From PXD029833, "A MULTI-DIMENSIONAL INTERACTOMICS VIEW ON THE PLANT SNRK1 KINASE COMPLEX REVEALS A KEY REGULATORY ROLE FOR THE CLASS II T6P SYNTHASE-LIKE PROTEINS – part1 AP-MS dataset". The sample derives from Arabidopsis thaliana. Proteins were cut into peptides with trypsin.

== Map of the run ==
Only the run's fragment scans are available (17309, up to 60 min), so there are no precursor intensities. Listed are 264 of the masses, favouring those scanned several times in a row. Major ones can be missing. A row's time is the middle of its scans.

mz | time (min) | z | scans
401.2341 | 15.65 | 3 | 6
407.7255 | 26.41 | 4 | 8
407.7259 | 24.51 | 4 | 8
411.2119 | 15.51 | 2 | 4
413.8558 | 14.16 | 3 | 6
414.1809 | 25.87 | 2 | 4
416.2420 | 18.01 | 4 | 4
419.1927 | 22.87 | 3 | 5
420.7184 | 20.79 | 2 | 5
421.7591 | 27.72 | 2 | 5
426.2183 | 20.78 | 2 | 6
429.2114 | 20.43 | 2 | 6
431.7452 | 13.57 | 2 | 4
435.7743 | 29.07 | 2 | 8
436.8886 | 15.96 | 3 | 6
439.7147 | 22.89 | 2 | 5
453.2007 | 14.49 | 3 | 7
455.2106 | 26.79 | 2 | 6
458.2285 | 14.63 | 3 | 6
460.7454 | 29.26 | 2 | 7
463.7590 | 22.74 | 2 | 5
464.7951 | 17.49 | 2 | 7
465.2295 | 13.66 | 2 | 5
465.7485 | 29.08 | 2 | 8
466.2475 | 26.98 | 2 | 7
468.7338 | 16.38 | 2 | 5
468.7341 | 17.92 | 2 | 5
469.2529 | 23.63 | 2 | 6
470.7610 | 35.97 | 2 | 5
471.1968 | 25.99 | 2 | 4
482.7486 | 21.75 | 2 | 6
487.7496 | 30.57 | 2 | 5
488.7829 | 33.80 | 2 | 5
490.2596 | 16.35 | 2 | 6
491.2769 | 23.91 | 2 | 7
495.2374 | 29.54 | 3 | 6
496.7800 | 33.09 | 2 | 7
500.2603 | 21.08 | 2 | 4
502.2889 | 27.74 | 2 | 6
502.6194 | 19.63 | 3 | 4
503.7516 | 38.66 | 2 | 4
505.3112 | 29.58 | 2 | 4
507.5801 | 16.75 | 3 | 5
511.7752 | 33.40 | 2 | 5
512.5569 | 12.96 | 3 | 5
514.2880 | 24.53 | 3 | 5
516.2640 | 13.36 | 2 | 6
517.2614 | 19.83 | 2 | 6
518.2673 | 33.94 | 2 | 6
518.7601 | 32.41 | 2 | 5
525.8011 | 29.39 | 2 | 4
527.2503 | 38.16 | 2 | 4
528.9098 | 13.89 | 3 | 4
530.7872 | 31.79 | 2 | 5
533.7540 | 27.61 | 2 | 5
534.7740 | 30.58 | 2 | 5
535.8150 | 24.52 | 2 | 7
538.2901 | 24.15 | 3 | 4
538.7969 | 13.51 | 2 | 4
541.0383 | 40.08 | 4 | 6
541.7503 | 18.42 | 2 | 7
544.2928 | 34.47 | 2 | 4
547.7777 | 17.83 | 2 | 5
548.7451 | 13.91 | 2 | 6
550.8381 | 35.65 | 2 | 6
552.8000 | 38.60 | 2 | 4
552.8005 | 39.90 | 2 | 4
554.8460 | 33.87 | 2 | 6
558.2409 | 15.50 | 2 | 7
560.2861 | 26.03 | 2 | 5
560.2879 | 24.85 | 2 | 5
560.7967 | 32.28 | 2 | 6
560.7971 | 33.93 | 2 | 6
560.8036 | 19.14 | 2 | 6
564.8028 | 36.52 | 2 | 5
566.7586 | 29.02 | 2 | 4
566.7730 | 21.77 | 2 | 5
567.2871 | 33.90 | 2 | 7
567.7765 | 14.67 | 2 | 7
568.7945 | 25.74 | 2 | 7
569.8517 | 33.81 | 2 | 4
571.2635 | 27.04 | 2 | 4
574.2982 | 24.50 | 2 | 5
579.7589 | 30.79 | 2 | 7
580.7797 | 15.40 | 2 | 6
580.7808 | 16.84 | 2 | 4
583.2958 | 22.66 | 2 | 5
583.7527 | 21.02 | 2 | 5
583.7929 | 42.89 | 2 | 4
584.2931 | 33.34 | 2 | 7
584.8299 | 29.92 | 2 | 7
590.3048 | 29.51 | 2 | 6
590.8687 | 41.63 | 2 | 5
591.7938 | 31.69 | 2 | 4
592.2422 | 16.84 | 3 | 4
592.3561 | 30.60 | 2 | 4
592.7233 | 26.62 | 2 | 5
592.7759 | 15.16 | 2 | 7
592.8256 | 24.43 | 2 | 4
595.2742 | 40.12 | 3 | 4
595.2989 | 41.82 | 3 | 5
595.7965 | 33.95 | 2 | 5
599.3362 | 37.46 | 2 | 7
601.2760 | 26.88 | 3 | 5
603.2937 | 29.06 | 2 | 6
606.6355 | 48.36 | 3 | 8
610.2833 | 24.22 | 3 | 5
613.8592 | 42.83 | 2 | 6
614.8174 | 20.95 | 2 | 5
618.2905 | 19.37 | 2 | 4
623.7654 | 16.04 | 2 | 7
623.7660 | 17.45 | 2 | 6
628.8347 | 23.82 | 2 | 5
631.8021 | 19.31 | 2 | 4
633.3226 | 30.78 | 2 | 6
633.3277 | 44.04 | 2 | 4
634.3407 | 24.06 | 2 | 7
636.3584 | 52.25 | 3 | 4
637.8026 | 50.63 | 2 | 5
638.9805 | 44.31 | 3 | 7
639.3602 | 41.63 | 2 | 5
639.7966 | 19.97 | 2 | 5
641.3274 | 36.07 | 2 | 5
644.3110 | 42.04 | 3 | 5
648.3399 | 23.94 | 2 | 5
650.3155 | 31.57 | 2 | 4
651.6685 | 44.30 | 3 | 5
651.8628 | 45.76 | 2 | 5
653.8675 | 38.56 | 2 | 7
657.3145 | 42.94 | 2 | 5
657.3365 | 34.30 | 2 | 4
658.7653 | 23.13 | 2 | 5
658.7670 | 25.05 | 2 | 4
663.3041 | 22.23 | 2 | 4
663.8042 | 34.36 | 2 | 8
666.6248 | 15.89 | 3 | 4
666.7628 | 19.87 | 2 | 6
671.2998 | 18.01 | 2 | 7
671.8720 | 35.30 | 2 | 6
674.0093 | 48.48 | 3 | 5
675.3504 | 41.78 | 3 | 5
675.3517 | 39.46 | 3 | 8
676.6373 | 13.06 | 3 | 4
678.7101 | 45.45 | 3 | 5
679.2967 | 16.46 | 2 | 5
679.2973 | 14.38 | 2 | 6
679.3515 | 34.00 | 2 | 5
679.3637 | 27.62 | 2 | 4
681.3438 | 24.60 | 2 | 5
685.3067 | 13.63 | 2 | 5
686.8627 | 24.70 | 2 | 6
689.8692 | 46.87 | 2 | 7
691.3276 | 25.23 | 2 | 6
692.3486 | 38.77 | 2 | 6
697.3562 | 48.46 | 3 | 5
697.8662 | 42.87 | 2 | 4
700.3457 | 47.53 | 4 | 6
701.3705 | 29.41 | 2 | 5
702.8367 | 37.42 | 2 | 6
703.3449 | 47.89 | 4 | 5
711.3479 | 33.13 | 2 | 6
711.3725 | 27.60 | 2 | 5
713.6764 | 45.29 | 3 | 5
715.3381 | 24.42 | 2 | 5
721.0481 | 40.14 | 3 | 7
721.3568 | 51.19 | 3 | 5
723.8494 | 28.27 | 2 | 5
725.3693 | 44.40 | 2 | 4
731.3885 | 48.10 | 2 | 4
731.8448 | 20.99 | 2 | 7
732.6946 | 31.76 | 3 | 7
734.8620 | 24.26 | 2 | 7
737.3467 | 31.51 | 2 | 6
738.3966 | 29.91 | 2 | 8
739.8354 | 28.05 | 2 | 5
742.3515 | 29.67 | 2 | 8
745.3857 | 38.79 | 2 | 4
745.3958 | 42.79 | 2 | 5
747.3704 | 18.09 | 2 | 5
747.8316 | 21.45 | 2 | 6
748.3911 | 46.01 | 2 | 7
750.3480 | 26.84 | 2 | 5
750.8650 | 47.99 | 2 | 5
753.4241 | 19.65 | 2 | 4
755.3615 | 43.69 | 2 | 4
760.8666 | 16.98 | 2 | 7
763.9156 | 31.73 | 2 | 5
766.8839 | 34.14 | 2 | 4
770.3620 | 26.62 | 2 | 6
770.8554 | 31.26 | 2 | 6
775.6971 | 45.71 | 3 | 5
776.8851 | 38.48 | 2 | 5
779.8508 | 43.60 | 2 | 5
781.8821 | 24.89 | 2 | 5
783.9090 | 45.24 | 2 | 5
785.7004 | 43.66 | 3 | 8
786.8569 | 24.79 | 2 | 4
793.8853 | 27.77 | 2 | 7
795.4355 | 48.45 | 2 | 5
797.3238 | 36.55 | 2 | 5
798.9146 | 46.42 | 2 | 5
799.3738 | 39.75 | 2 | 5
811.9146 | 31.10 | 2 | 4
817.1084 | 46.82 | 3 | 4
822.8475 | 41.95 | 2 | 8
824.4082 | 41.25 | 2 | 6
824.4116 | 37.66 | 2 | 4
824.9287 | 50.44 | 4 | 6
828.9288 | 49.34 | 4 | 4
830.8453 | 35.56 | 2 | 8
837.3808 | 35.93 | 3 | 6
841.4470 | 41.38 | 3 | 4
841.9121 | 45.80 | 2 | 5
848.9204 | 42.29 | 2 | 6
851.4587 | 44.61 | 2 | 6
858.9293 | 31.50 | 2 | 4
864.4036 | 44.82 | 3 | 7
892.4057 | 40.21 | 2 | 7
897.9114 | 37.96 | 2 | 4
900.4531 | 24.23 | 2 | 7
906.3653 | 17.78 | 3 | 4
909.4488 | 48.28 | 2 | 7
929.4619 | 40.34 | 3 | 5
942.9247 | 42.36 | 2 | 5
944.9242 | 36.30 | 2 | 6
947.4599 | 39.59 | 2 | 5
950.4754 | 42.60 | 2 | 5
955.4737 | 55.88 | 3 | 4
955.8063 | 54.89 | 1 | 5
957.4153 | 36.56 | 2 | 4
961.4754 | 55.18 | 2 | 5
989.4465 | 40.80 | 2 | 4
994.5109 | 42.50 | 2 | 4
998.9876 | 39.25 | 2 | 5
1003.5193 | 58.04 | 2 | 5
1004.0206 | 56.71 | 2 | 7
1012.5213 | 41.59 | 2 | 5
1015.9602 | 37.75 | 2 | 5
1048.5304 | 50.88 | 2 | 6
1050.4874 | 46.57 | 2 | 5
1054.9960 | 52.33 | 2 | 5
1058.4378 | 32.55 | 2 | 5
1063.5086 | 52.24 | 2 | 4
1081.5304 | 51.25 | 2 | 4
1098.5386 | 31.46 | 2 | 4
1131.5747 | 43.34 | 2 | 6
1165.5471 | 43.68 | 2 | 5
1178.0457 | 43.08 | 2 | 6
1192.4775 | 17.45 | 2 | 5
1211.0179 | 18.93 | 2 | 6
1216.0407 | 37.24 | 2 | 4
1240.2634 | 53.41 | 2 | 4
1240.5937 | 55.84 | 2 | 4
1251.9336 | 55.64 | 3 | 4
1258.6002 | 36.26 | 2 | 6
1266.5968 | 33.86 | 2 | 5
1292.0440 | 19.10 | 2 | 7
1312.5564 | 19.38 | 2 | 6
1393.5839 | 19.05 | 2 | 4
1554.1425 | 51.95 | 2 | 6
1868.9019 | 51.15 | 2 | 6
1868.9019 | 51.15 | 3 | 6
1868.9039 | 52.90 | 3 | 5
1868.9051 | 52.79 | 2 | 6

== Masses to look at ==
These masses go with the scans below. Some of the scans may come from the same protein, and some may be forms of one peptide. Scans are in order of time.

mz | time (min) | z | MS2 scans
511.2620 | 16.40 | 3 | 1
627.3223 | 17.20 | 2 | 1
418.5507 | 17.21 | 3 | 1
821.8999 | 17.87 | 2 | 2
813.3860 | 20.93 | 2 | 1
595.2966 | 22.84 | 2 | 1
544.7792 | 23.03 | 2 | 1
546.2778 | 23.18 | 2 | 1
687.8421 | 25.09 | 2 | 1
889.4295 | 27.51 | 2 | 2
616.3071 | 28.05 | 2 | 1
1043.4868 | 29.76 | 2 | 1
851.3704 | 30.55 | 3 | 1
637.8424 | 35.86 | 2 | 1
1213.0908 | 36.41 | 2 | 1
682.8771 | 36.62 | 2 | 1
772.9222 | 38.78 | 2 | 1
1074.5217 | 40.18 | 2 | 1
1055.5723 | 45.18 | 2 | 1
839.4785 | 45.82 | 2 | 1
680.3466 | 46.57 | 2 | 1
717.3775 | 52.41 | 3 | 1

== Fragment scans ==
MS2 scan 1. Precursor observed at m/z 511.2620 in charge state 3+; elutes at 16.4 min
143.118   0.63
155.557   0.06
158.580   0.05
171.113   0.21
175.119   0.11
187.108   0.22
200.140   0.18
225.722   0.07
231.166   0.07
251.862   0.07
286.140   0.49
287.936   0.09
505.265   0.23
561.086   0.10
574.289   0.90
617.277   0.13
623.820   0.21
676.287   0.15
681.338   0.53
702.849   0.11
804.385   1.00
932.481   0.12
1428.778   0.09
Ions assigned:
804.385: y7
932.481: y8
574.289: y11^2
623.820: y12^2
681.338: y13^2
171.113: b2
286.140: b3
143.118: a2
200.140: int(AK)
Candidate peptides:
1. GLDVGSAKPSDSDRK | highly likely
Source protein: tRNA dimethylallyltransferase 9 (IPT9, Q9C5J6)

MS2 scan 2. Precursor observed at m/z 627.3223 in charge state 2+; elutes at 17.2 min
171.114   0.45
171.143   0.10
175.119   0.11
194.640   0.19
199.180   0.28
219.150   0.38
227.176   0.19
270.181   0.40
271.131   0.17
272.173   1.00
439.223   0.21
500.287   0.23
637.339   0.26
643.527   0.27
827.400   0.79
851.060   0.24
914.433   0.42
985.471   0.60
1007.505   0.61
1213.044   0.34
Ions assigned:
175.119: y1
272.173: y2
500.287: y4
637.339: y5
1007.505: y8
219.150: a2
Candidate peptides:
1. VFNQQHVEPR | almost certain
Source protein: Metal ion-binding protein (At3g62010, F4IX22)

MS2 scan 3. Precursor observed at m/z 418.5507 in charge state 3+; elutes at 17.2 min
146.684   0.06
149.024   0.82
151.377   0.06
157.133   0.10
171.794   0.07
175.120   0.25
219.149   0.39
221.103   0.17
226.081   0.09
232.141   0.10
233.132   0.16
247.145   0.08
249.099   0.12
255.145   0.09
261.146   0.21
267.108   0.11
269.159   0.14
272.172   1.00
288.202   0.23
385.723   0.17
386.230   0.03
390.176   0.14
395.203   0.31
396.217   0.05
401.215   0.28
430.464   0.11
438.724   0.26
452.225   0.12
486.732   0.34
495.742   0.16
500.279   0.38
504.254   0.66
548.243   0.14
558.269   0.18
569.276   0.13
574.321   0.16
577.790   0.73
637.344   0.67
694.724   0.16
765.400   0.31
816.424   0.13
The same neutral mass as scan 2, in a different charge state and at about the same time. The peaks in common include that scan's y1, y2, y4 and y5.
Ions assigned:
175.120: y1
272.172: y2
401.215: y3
500.279: y4
637.344: y5
765.400: y6
504.254: y8^2
577.790: y9^2
247.145: b2
255.145: y2-NH3
438.724: y7-NH3^2
495.742: y8-NH3^2
569.276: y9-NH3^2
219.149: a2
390.176: int(FNQ)
Candidate peptides:
1. VFNQQHVEPR | almost certain
Source protein: Metal ion-binding protein (At3g62010, F4IX22)

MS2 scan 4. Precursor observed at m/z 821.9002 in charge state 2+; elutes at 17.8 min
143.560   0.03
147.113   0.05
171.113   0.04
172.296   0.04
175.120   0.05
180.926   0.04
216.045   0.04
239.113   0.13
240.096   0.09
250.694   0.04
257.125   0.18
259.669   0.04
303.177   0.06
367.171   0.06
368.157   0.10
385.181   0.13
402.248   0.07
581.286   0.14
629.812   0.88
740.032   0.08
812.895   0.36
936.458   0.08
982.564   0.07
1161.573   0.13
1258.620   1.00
Ions assigned:
175.120: y1
303.177: y2
402.248: y3
936.458: y7
1161.573: y9
581.286: y9^2
1258.620: y10
629.812: y10^2
257.125: b2
385.181: b3
239.113: b2-H2O
240.096: b2-NH3
367.171: b3-H2O
368.157: b3-NH3
812.895: precursor-H2O^2
Candidate peptides:
1. QQQPPQDQQYVQR | almost certain
Source protein: DEAD-box ATP-dependent RNA helicase 12 (RH12, Q9M2E0)

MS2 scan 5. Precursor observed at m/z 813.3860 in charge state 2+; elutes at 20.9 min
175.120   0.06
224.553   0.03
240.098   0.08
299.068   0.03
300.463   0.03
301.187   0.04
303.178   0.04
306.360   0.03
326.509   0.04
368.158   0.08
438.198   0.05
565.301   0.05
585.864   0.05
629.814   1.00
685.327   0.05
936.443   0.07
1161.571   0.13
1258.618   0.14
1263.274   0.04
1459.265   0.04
Compared with scan 4, this peptide measures about 17.03 Da lighter. The peaks in common include that scan's y1, y2, y7, y9, y10 and y10^2. Moved by the same mass: scan 4's b2 to 240.098, b3 to 368.158.
Ions assigned:
175.120: y1
303.178: y2
565.301: y4
936.443: y7
1161.571: y9
1258.618: y10
629.814: y10^2
240.098: b2
368.158: b3
685.327: y11-NH3^2
438.198: int(PPQD)
Candidate peptides:
1. [Gln->pyro-Glu]-QQQPPQDQQYVQR | almost certain
Source protein: DEAD-box ATP-dependent RNA helicase 12 (RH12, Q9M2E0)

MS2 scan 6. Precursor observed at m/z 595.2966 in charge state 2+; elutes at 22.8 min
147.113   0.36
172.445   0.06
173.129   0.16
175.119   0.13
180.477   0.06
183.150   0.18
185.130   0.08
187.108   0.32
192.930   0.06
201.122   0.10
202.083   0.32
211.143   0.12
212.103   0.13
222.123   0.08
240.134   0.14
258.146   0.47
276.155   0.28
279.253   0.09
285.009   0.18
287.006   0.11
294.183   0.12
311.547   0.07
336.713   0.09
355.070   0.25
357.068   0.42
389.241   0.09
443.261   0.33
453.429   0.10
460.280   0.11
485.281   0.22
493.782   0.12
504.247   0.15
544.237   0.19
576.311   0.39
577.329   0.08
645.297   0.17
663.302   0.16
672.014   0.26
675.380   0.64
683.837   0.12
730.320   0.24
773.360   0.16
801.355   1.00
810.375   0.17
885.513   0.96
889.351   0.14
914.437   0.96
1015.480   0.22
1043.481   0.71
Ions assigned:
147.113: y1
276.155: y2
389.241: y3
460.280: y4
544.237: b4
730.320: b5
801.355: b6
914.437: b7
1043.481: b8
258.146: y2-H2O
1015.480: y8-H2O
773.360: a6
Candidate peptides:
1. REEEWALEK | almost certain
Source protein: Large ribosomal subunit protein uL30y (RPL7B, P60040)

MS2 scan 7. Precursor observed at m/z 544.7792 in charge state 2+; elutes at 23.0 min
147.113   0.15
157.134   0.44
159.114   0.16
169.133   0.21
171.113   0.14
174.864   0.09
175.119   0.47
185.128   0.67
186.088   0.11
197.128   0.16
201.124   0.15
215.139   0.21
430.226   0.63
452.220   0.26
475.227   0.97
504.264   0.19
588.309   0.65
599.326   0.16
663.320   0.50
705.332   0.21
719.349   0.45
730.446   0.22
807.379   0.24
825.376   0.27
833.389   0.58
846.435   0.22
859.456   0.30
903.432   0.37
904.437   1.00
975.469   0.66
Ions assigned:
175.119: y1
475.227: y4
588.309: y5
719.349: y6
833.389: y7
904.437: y8
975.469: y9
185.128: b2
157.134: a2
171.113: int(IG)
186.088: int(AN)
Candidate peptides:
1. IAANMIGQDR | almost certain
Source protein: COP9 signalosome complex subunit 4 (CSN4, Q8L5U0)

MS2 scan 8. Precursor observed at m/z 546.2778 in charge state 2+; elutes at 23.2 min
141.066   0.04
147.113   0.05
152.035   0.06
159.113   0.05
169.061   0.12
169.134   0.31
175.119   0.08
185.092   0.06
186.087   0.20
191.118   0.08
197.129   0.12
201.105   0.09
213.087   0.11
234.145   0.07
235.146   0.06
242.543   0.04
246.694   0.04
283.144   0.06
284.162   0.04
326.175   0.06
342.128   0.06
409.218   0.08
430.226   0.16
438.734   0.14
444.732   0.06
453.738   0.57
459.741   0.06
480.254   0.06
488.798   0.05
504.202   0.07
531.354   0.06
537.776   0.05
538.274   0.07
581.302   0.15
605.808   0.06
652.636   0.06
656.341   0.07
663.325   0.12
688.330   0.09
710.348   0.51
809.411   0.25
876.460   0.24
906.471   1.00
Ions assigned:
175.119: y1
409.218: y3
480.254: y4
581.302: y5
710.348: y6
809.411: y7
906.471: y8
453.738: y8^2
186.087: b2
283.144: b3
444.732: y8-H2O^2
169.061: b2-NH3
169.134: int(PV-CO)
197.129: int(PV)
Candidate peptides:
1. GQPVETAFSR | almost certain
Source protein: DEAD-box ATP-dependent RNA helicase 22 (RH22, Q944S1)

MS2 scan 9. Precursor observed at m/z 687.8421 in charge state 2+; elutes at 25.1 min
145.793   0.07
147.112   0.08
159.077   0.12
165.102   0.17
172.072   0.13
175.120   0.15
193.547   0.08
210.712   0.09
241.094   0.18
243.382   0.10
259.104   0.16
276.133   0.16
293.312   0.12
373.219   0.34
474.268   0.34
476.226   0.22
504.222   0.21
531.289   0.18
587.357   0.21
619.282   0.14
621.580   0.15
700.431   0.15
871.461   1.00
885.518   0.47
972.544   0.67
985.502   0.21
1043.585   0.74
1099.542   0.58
Ions assigned:
175.120: y1
531.289: y4
871.461: y8
985.502: y9
1099.542: y10
276.133: b2
504.222: b4
259.104: b2-NH3
476.226: a4
Candidate peptides:
1. FQNNPSGVDLQR | highly likely
Source protein: Scarecrow-like protein 3 (SCL3, Q9LPR8)
Further peaks fit a co-eluting peptide: GNSAASGQLLTPTR [z=2] - b2 172.072, y3 373.219, y4 474.268, y6 700.431, y8 885.518, y9 972.544, y10 1043.585

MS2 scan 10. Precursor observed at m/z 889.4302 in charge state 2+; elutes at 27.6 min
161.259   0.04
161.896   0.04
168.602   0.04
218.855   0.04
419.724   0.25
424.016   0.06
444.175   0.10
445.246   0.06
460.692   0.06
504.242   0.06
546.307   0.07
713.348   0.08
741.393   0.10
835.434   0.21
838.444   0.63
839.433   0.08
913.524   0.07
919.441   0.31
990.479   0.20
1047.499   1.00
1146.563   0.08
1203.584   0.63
Ions assigned:
445.246: y4
546.307: y5
919.441: y9
990.479: y10
1047.499: y11
1146.563: y12
1203.584: y13
444.175: b5-H2O
713.348: b8-H2O
Candidate peptides:
1. SETSGLGVGAGGQMTAAQR | highly likely
Source protein: DNA-damage-repair/toleration protein 111 (DRT111, P42698)

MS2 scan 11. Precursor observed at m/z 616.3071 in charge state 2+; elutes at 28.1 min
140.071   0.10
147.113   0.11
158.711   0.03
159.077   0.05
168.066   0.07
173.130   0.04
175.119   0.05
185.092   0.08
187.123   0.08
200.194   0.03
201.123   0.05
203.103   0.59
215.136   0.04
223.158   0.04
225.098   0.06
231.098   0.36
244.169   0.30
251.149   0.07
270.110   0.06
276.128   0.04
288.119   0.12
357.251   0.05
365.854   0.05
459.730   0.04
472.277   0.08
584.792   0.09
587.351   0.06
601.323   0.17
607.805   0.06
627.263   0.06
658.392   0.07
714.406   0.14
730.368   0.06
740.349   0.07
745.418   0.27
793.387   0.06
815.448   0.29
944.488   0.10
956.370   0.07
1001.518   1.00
Ions assigned:
147.113: y1
244.169: y2
357.251: y3
472.277: y4
601.323: y5
714.406: y6
815.448: y7
944.488: y8
1001.518: y9
231.098: b2
288.119: b3
270.110: b3-H2O
203.103: a2
Candidate peptides:
1. TEGETIEDLPK | almost certain
Source protein: Guanine nucleotide-binding protein-like NSN1 (NSN1, Q9M8Z5)

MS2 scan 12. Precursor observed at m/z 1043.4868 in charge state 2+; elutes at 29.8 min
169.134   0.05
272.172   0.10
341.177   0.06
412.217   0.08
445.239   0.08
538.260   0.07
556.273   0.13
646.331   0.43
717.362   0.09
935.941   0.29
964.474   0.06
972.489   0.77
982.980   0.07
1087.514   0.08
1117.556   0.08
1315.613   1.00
Ions assigned:
272.172: y2
646.331: y5
717.362: y6
972.489: y9
1087.514: y10
1315.613: y12
935.941: y18^2
412.217: b5
556.273: b7
538.260: b7-H2O
Candidate peptides:
1. SGAPVGSSQPMDPSAAPYNPR | highly likely
Source protein: DEAD-box ATP-dependent RNA helicase 30 (RH30, Q8W4R3)

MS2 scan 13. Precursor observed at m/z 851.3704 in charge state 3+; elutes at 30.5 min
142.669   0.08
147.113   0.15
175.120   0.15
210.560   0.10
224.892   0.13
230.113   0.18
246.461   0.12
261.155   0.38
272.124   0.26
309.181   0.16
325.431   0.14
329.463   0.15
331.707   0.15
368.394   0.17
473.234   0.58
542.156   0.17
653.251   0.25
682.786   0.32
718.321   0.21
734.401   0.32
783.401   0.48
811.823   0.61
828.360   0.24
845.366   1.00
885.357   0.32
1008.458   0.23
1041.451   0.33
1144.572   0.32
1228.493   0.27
Ions assigned:
147.113: y1
261.155: y2
473.234: y4
783.401: y7
828.360: y15^2
272.124: b3
653.251: b6
682.786: b13^2
811.823: b15^2
885.357: b16^2
845.366: precursor-H2O^3
Candidate peptides:
1. AAEEHDMIASGDHEEFPVNPDNK | highly likely
Source protein: AT-rich interactive domain-containing protein 3 (ARID3, Q940Y3)

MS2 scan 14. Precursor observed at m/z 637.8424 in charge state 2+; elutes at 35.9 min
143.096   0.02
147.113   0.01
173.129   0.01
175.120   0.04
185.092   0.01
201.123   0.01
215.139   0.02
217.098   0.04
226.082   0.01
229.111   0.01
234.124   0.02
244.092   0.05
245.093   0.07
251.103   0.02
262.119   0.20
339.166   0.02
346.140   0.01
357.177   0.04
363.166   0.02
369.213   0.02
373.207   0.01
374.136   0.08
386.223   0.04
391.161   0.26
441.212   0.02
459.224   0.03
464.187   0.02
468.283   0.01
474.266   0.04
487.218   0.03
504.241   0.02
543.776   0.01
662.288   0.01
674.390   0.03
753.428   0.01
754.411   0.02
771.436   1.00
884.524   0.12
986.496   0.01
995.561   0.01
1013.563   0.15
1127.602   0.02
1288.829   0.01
Ions assigned:
175.120: y1
474.266: y4
674.390: y6
771.436: y7
386.223: y7^2
884.524: y8
1013.563: y9
1127.602: y10
262.119: b2
391.161: b3
504.241: b4
753.428: y7-H2O
754.411: y7-NH3
995.561: y9-H2O
245.093: b2-NH3
374.136: b3-NH3
487.218: b4-NH3
234.124: a2
363.166: a3
173.129: int(SI-CO)
185.092: int(PS)
201.123: int(SI)
226.082: int(NE-H2O)
244.092: int(NE)
339.166: int(NEL-H2O)
357.177: int(NEL)
369.213: int(PSIA)
468.283: int(PSIAV)
Candidate peptides:
1. FNELPSIAVER | almost certain
Source protein: DEAD-box ATP-dependent RNA helicase 9, mitochondrial (RH9, Q9LUW6)

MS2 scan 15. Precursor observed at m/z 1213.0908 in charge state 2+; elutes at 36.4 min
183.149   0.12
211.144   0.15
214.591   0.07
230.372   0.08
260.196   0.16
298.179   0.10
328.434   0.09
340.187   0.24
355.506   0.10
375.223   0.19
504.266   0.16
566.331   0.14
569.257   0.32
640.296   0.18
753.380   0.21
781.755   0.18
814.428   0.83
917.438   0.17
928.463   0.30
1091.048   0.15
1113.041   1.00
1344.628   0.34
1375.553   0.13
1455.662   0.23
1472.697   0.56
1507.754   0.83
Ions assigned:
260.196: y2
375.223: y3
504.266: y4
814.428: y7
928.463: y8
1344.628: y12
1472.697: y13
1113.041: y20^2
298.179: b3
1455.662: y13-NH3
183.149: int(PL-CO)
211.144: int(PL)
340.187: int(PLE)
569.257: int(PLEND)
640.296: int(PLENDA)
Candidate peptides:
1. TVPLENDALQETGENPNVEDLK | highly likely
Source protein: Uncharacterized protein At1g09290 (At1g09290, Q8H122)

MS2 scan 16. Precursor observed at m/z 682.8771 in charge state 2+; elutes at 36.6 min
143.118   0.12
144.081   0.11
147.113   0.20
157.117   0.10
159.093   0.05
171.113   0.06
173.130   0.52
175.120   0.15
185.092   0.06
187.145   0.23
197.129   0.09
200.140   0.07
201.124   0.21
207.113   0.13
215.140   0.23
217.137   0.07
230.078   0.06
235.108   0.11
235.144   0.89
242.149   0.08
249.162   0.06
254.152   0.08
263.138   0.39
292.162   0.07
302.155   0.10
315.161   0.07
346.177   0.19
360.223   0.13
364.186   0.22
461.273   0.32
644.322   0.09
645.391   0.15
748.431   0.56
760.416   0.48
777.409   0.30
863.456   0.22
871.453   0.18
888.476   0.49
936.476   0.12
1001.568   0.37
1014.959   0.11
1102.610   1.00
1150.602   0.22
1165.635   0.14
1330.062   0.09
Ions assigned:
147.113: y1
360.223: y3
461.273: y4
645.391: y6
760.416: y7
888.476: y8
1001.568: y9
1102.610: y10
263.138: b2
364.186: b3
871.453: y8-NH3
346.177: b3-H2O
235.144: a2
173.130: int(VT-CO)
187.145: int(TL-CO)
197.129: int(TL-H2O)
201.124: int(VT)
215.140: int(TL)
242.149: int(LQ)
Candidate peptides:
1. YVTLQDAITNVK | almost certain
Source protein: Vacuolar-sorting protein BRO1 (BRO1, F4HXZ1)

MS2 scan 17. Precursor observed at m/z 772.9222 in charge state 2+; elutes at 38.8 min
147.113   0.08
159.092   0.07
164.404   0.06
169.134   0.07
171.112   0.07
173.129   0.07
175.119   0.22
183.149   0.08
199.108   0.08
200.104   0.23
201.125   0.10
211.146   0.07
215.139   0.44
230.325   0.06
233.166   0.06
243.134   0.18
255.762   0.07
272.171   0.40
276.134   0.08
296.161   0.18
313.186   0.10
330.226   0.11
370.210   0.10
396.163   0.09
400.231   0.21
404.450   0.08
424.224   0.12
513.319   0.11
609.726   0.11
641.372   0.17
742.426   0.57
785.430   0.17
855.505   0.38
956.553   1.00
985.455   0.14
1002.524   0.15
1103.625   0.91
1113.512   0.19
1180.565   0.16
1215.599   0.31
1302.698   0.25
Ions assigned:
175.119: y1
272.171: y2
400.231: y3
513.319: y4
641.372: y5
742.426: y6
855.505: y7
956.553: y8
1103.625: y9
243.134: b2
296.161: b3-H2O
424.224: b4-H2O
785.430: b7-H2O
215.139: a2
200.104: int(AQ)
276.134: int(QF)
313.186: int(IAQ)
370.210: int(QIQ)
Candidate peptides:
1. EIAQFTLTQIQPR | almost certain
Source protein: COP9 signalosome complex subunit 4 (CSN4, Q8L5U0)

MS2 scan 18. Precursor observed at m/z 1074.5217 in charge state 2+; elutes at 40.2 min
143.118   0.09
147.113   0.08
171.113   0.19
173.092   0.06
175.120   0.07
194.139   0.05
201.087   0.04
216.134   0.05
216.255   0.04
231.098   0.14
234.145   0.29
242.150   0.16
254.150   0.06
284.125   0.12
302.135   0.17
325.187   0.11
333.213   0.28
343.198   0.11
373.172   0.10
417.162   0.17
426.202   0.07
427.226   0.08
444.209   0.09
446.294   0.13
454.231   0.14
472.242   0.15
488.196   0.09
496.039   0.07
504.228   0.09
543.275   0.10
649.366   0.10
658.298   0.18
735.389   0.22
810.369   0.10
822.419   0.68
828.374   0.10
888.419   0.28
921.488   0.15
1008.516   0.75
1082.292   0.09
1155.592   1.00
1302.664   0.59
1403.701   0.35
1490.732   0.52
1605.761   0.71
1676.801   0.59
Ions assigned:
147.113: y1
234.145: y2
333.213: y3
446.294: y4
735.389: y7
822.419: y8
921.488: y9
1008.516: y10
1155.592: y11
1302.664: y12
1403.701: y13
1490.732: y14
1605.761: y15
1676.801: y16
171.113: b2
242.150: b3
343.198: b4
472.242: b5
543.275: b6
658.298: b7
216.134: y2-H2O
325.187: b4-H2O
454.231: b5-H2O
828.374: b9-H2O
143.118: a2
173.092: int(AT)
201.087: int(EA)
231.098: int(TE)
284.125: int(ATE-H2O)
302.135: int(ATE)
373.172: int(ATEA)
417.162: int(TEAD)
Candidate peptides:
1. AVATEADSTFFSVSSSDLVSK | almost certain
Source protein: Protein SUPPRESSOR OF K(+) TRANSPORT GROWTH DEFECT 1 (SKD1, Q9ZNT0)

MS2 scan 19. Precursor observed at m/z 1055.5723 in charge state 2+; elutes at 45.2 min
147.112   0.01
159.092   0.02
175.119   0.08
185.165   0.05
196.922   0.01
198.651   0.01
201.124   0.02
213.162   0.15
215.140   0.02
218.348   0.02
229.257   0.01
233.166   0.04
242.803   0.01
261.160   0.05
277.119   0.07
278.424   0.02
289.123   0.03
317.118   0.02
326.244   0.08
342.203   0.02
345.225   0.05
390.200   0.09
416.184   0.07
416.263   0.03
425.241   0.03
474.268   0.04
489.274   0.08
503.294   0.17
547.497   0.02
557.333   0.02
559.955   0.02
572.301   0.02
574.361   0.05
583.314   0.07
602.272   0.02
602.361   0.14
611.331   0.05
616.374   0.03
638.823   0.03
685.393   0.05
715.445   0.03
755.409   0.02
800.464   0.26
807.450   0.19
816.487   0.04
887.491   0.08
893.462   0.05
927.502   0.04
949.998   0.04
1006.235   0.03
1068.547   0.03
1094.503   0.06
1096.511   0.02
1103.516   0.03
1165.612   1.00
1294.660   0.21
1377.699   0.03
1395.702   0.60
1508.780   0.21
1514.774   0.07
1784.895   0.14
Ions assigned:
175.119: y1
345.225: y3
474.268: y4
611.331: y5
807.450: y7
1068.547: y9
1165.612: y10
583.314: y10^2
1294.660: y11
1395.702: y12
1508.780: y13
1784.895: y15
213.162: b2
326.244: b3
602.361: b5
715.445: b6
816.487: b7
638.823: y11-H2O^2
1377.699: y12-H2O
185.165: a2
574.361: a5
215.140: int(IT)
233.166: int(IF-CO)
261.160: int(IF)
277.119: int(FE)
390.200: int(IFE)
Candidate peptides:
1. VLIFEITEPNFPVHEAVR | almost certain
Source protein: DNA-damage-repair/toleration protein 111 (DRT111, P42698)

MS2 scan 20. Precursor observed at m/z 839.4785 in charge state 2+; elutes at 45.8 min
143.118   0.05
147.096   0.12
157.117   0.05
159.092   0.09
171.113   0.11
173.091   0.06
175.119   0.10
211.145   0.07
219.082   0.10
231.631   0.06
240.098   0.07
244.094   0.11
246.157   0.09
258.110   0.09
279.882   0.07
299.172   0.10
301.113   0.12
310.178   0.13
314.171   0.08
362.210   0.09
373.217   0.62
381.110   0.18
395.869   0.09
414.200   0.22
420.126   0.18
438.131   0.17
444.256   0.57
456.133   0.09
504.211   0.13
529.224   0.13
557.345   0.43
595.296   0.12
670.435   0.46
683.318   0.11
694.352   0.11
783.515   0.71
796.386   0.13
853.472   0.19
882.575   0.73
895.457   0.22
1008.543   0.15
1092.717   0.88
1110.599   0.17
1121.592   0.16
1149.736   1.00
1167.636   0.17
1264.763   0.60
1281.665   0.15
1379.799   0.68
Ions assigned:
175.119: y1
373.217: y3
444.256: y4
557.345: y5
670.435: y6
783.515: y7
882.575: y8
1092.717: y10
1149.736: y11
1264.763: y12
1379.799: y13
171.113: b2
299.172: b3
414.200: b4
529.224: b5
796.386: b8
895.457: b9
1008.543: b10
143.118: a2
211.145: int(PI)
244.094: int(QD)
301.113: int(GQD)
Candidate peptides:
1. LGQDDGPIVLILAPTR | almost certain
Source protein: DEAD-box ATP-dependent RNA helicase 30 (RH30, Q8W4R3)

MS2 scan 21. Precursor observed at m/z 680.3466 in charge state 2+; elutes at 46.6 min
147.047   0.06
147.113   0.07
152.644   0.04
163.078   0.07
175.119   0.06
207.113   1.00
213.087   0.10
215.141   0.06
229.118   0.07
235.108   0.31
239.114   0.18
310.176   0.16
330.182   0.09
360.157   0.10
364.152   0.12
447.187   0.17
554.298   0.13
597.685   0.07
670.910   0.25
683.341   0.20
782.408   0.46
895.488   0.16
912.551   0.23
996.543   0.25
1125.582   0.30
Ions assigned:
147.113: y1
310.176: y2
554.298: y4
683.341: y5
782.408: y6
895.488: y7
996.543: y8
1125.582: y9
235.108: b2
364.152: b3
447.187: b4-H2O
207.113: a2
215.141: int(TI)
229.118: int(VE)
360.157: int(VEM)
Candidate peptides:
1. SFETIVEMIYK | almost certain
Source protein: Mitochondrial phosphate carrier protein 3, mitochondrial (MPT3, Q9FMU6)

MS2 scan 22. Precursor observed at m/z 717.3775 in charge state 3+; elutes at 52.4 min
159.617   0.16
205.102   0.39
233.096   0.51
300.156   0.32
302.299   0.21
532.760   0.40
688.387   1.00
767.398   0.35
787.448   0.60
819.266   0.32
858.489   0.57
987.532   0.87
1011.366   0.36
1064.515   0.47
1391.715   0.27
Ions assigned:
688.387: y6
787.448: y7
858.489: y8
987.532: y9
233.096: b2
1064.515: b10
205.102: a2
300.156: int(VEA)
Candidate peptides:
1. TMVFANTVEAVEAVADILEK | highly likely
Source protein: DEAD-box ATP-dependent RNA helicase 22 (RH22, Q944S1)

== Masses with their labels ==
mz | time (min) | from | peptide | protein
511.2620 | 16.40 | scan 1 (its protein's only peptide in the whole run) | GLDVGSAKPSDSDRK | IPT9 (rests on one peptide)
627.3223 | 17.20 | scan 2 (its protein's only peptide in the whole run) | VFNQQHVEPR | Metal ion-binding protein (F4IX22) (rests on one peptide)
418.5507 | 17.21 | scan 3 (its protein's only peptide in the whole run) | VFNQQHVEPR | Metal ion-binding protein (F4IX22) (rests on one peptide)
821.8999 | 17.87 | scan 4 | QQQPPQDQQYVQR | RH12
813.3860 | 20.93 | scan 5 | [Gln->pyro-Glu]-QQQPPQDQQYVQR | RH12
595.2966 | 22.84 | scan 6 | REEEWALEK | RPL7B
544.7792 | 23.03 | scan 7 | IAANMIGQDR | CSN4
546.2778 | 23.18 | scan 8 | GQPVETAFSR | RH22
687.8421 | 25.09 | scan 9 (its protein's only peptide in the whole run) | FQNNPSGVDLQR | SCL3 (rests on one peptide)
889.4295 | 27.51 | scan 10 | SETSGLGVGAGGQMTAAQR | DRT111
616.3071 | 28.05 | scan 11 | TEGETIEDLPK | NSN1
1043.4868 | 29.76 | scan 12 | SGAPVGSSQPMDPSAAPYNPR | RH30
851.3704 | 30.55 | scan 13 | AAEEHDMIASGDHEEFPVNPDNK | ARID3
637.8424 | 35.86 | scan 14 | FNELPSIAVER | RH9
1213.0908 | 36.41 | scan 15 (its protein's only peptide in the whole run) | TVPLENDALQETGENPNVEDLK | Uncharacterized protein At1g09290 (Q8H122) (rests on one peptide)
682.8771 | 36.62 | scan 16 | YVTLQDAITNVK | BRO1
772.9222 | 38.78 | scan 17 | EIAQFTLTQIQPR | CSN4
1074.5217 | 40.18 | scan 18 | AVATEADSTFFSVSSSDLVSK | SKD1
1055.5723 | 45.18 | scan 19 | VLIFEITEPNFPVHEAVR | DRT111
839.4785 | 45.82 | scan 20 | LGQDDGPIVLILAPTR | RH30
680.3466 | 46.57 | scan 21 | SFETIVEMIYK | MPT3
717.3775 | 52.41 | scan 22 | TMVFANTVEAVEAVADILEK | RH22

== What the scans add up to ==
- Scans 7 and 17: 2 peptides of COP9 signalosome complex subunit 4 (CSN4, Q8L5U0). These scans cover residues 75-87 and 337-346 of its 397 residues.
- Scans 8 and 22: 2 peptides of DEAD-box ATP-dependent RNA helicase 22 (RH22, Q944S1). These scans cover residues 427-446 and 545-554 of its 581 residues.
- Scans 10 and 19: 2 peptides of DNA-damage-repair/toleration protein 111 (DRT111, P42698). These scans cover residues 202-220 and 317-334 of its 387 residues.
- Scans 12 and 20: 2 peptides of DEAD-box ATP-dependent RNA helicase 30 (RH30, Q8W4R3). These scans cover residues 18-38 and 233-248 of its 591 residues.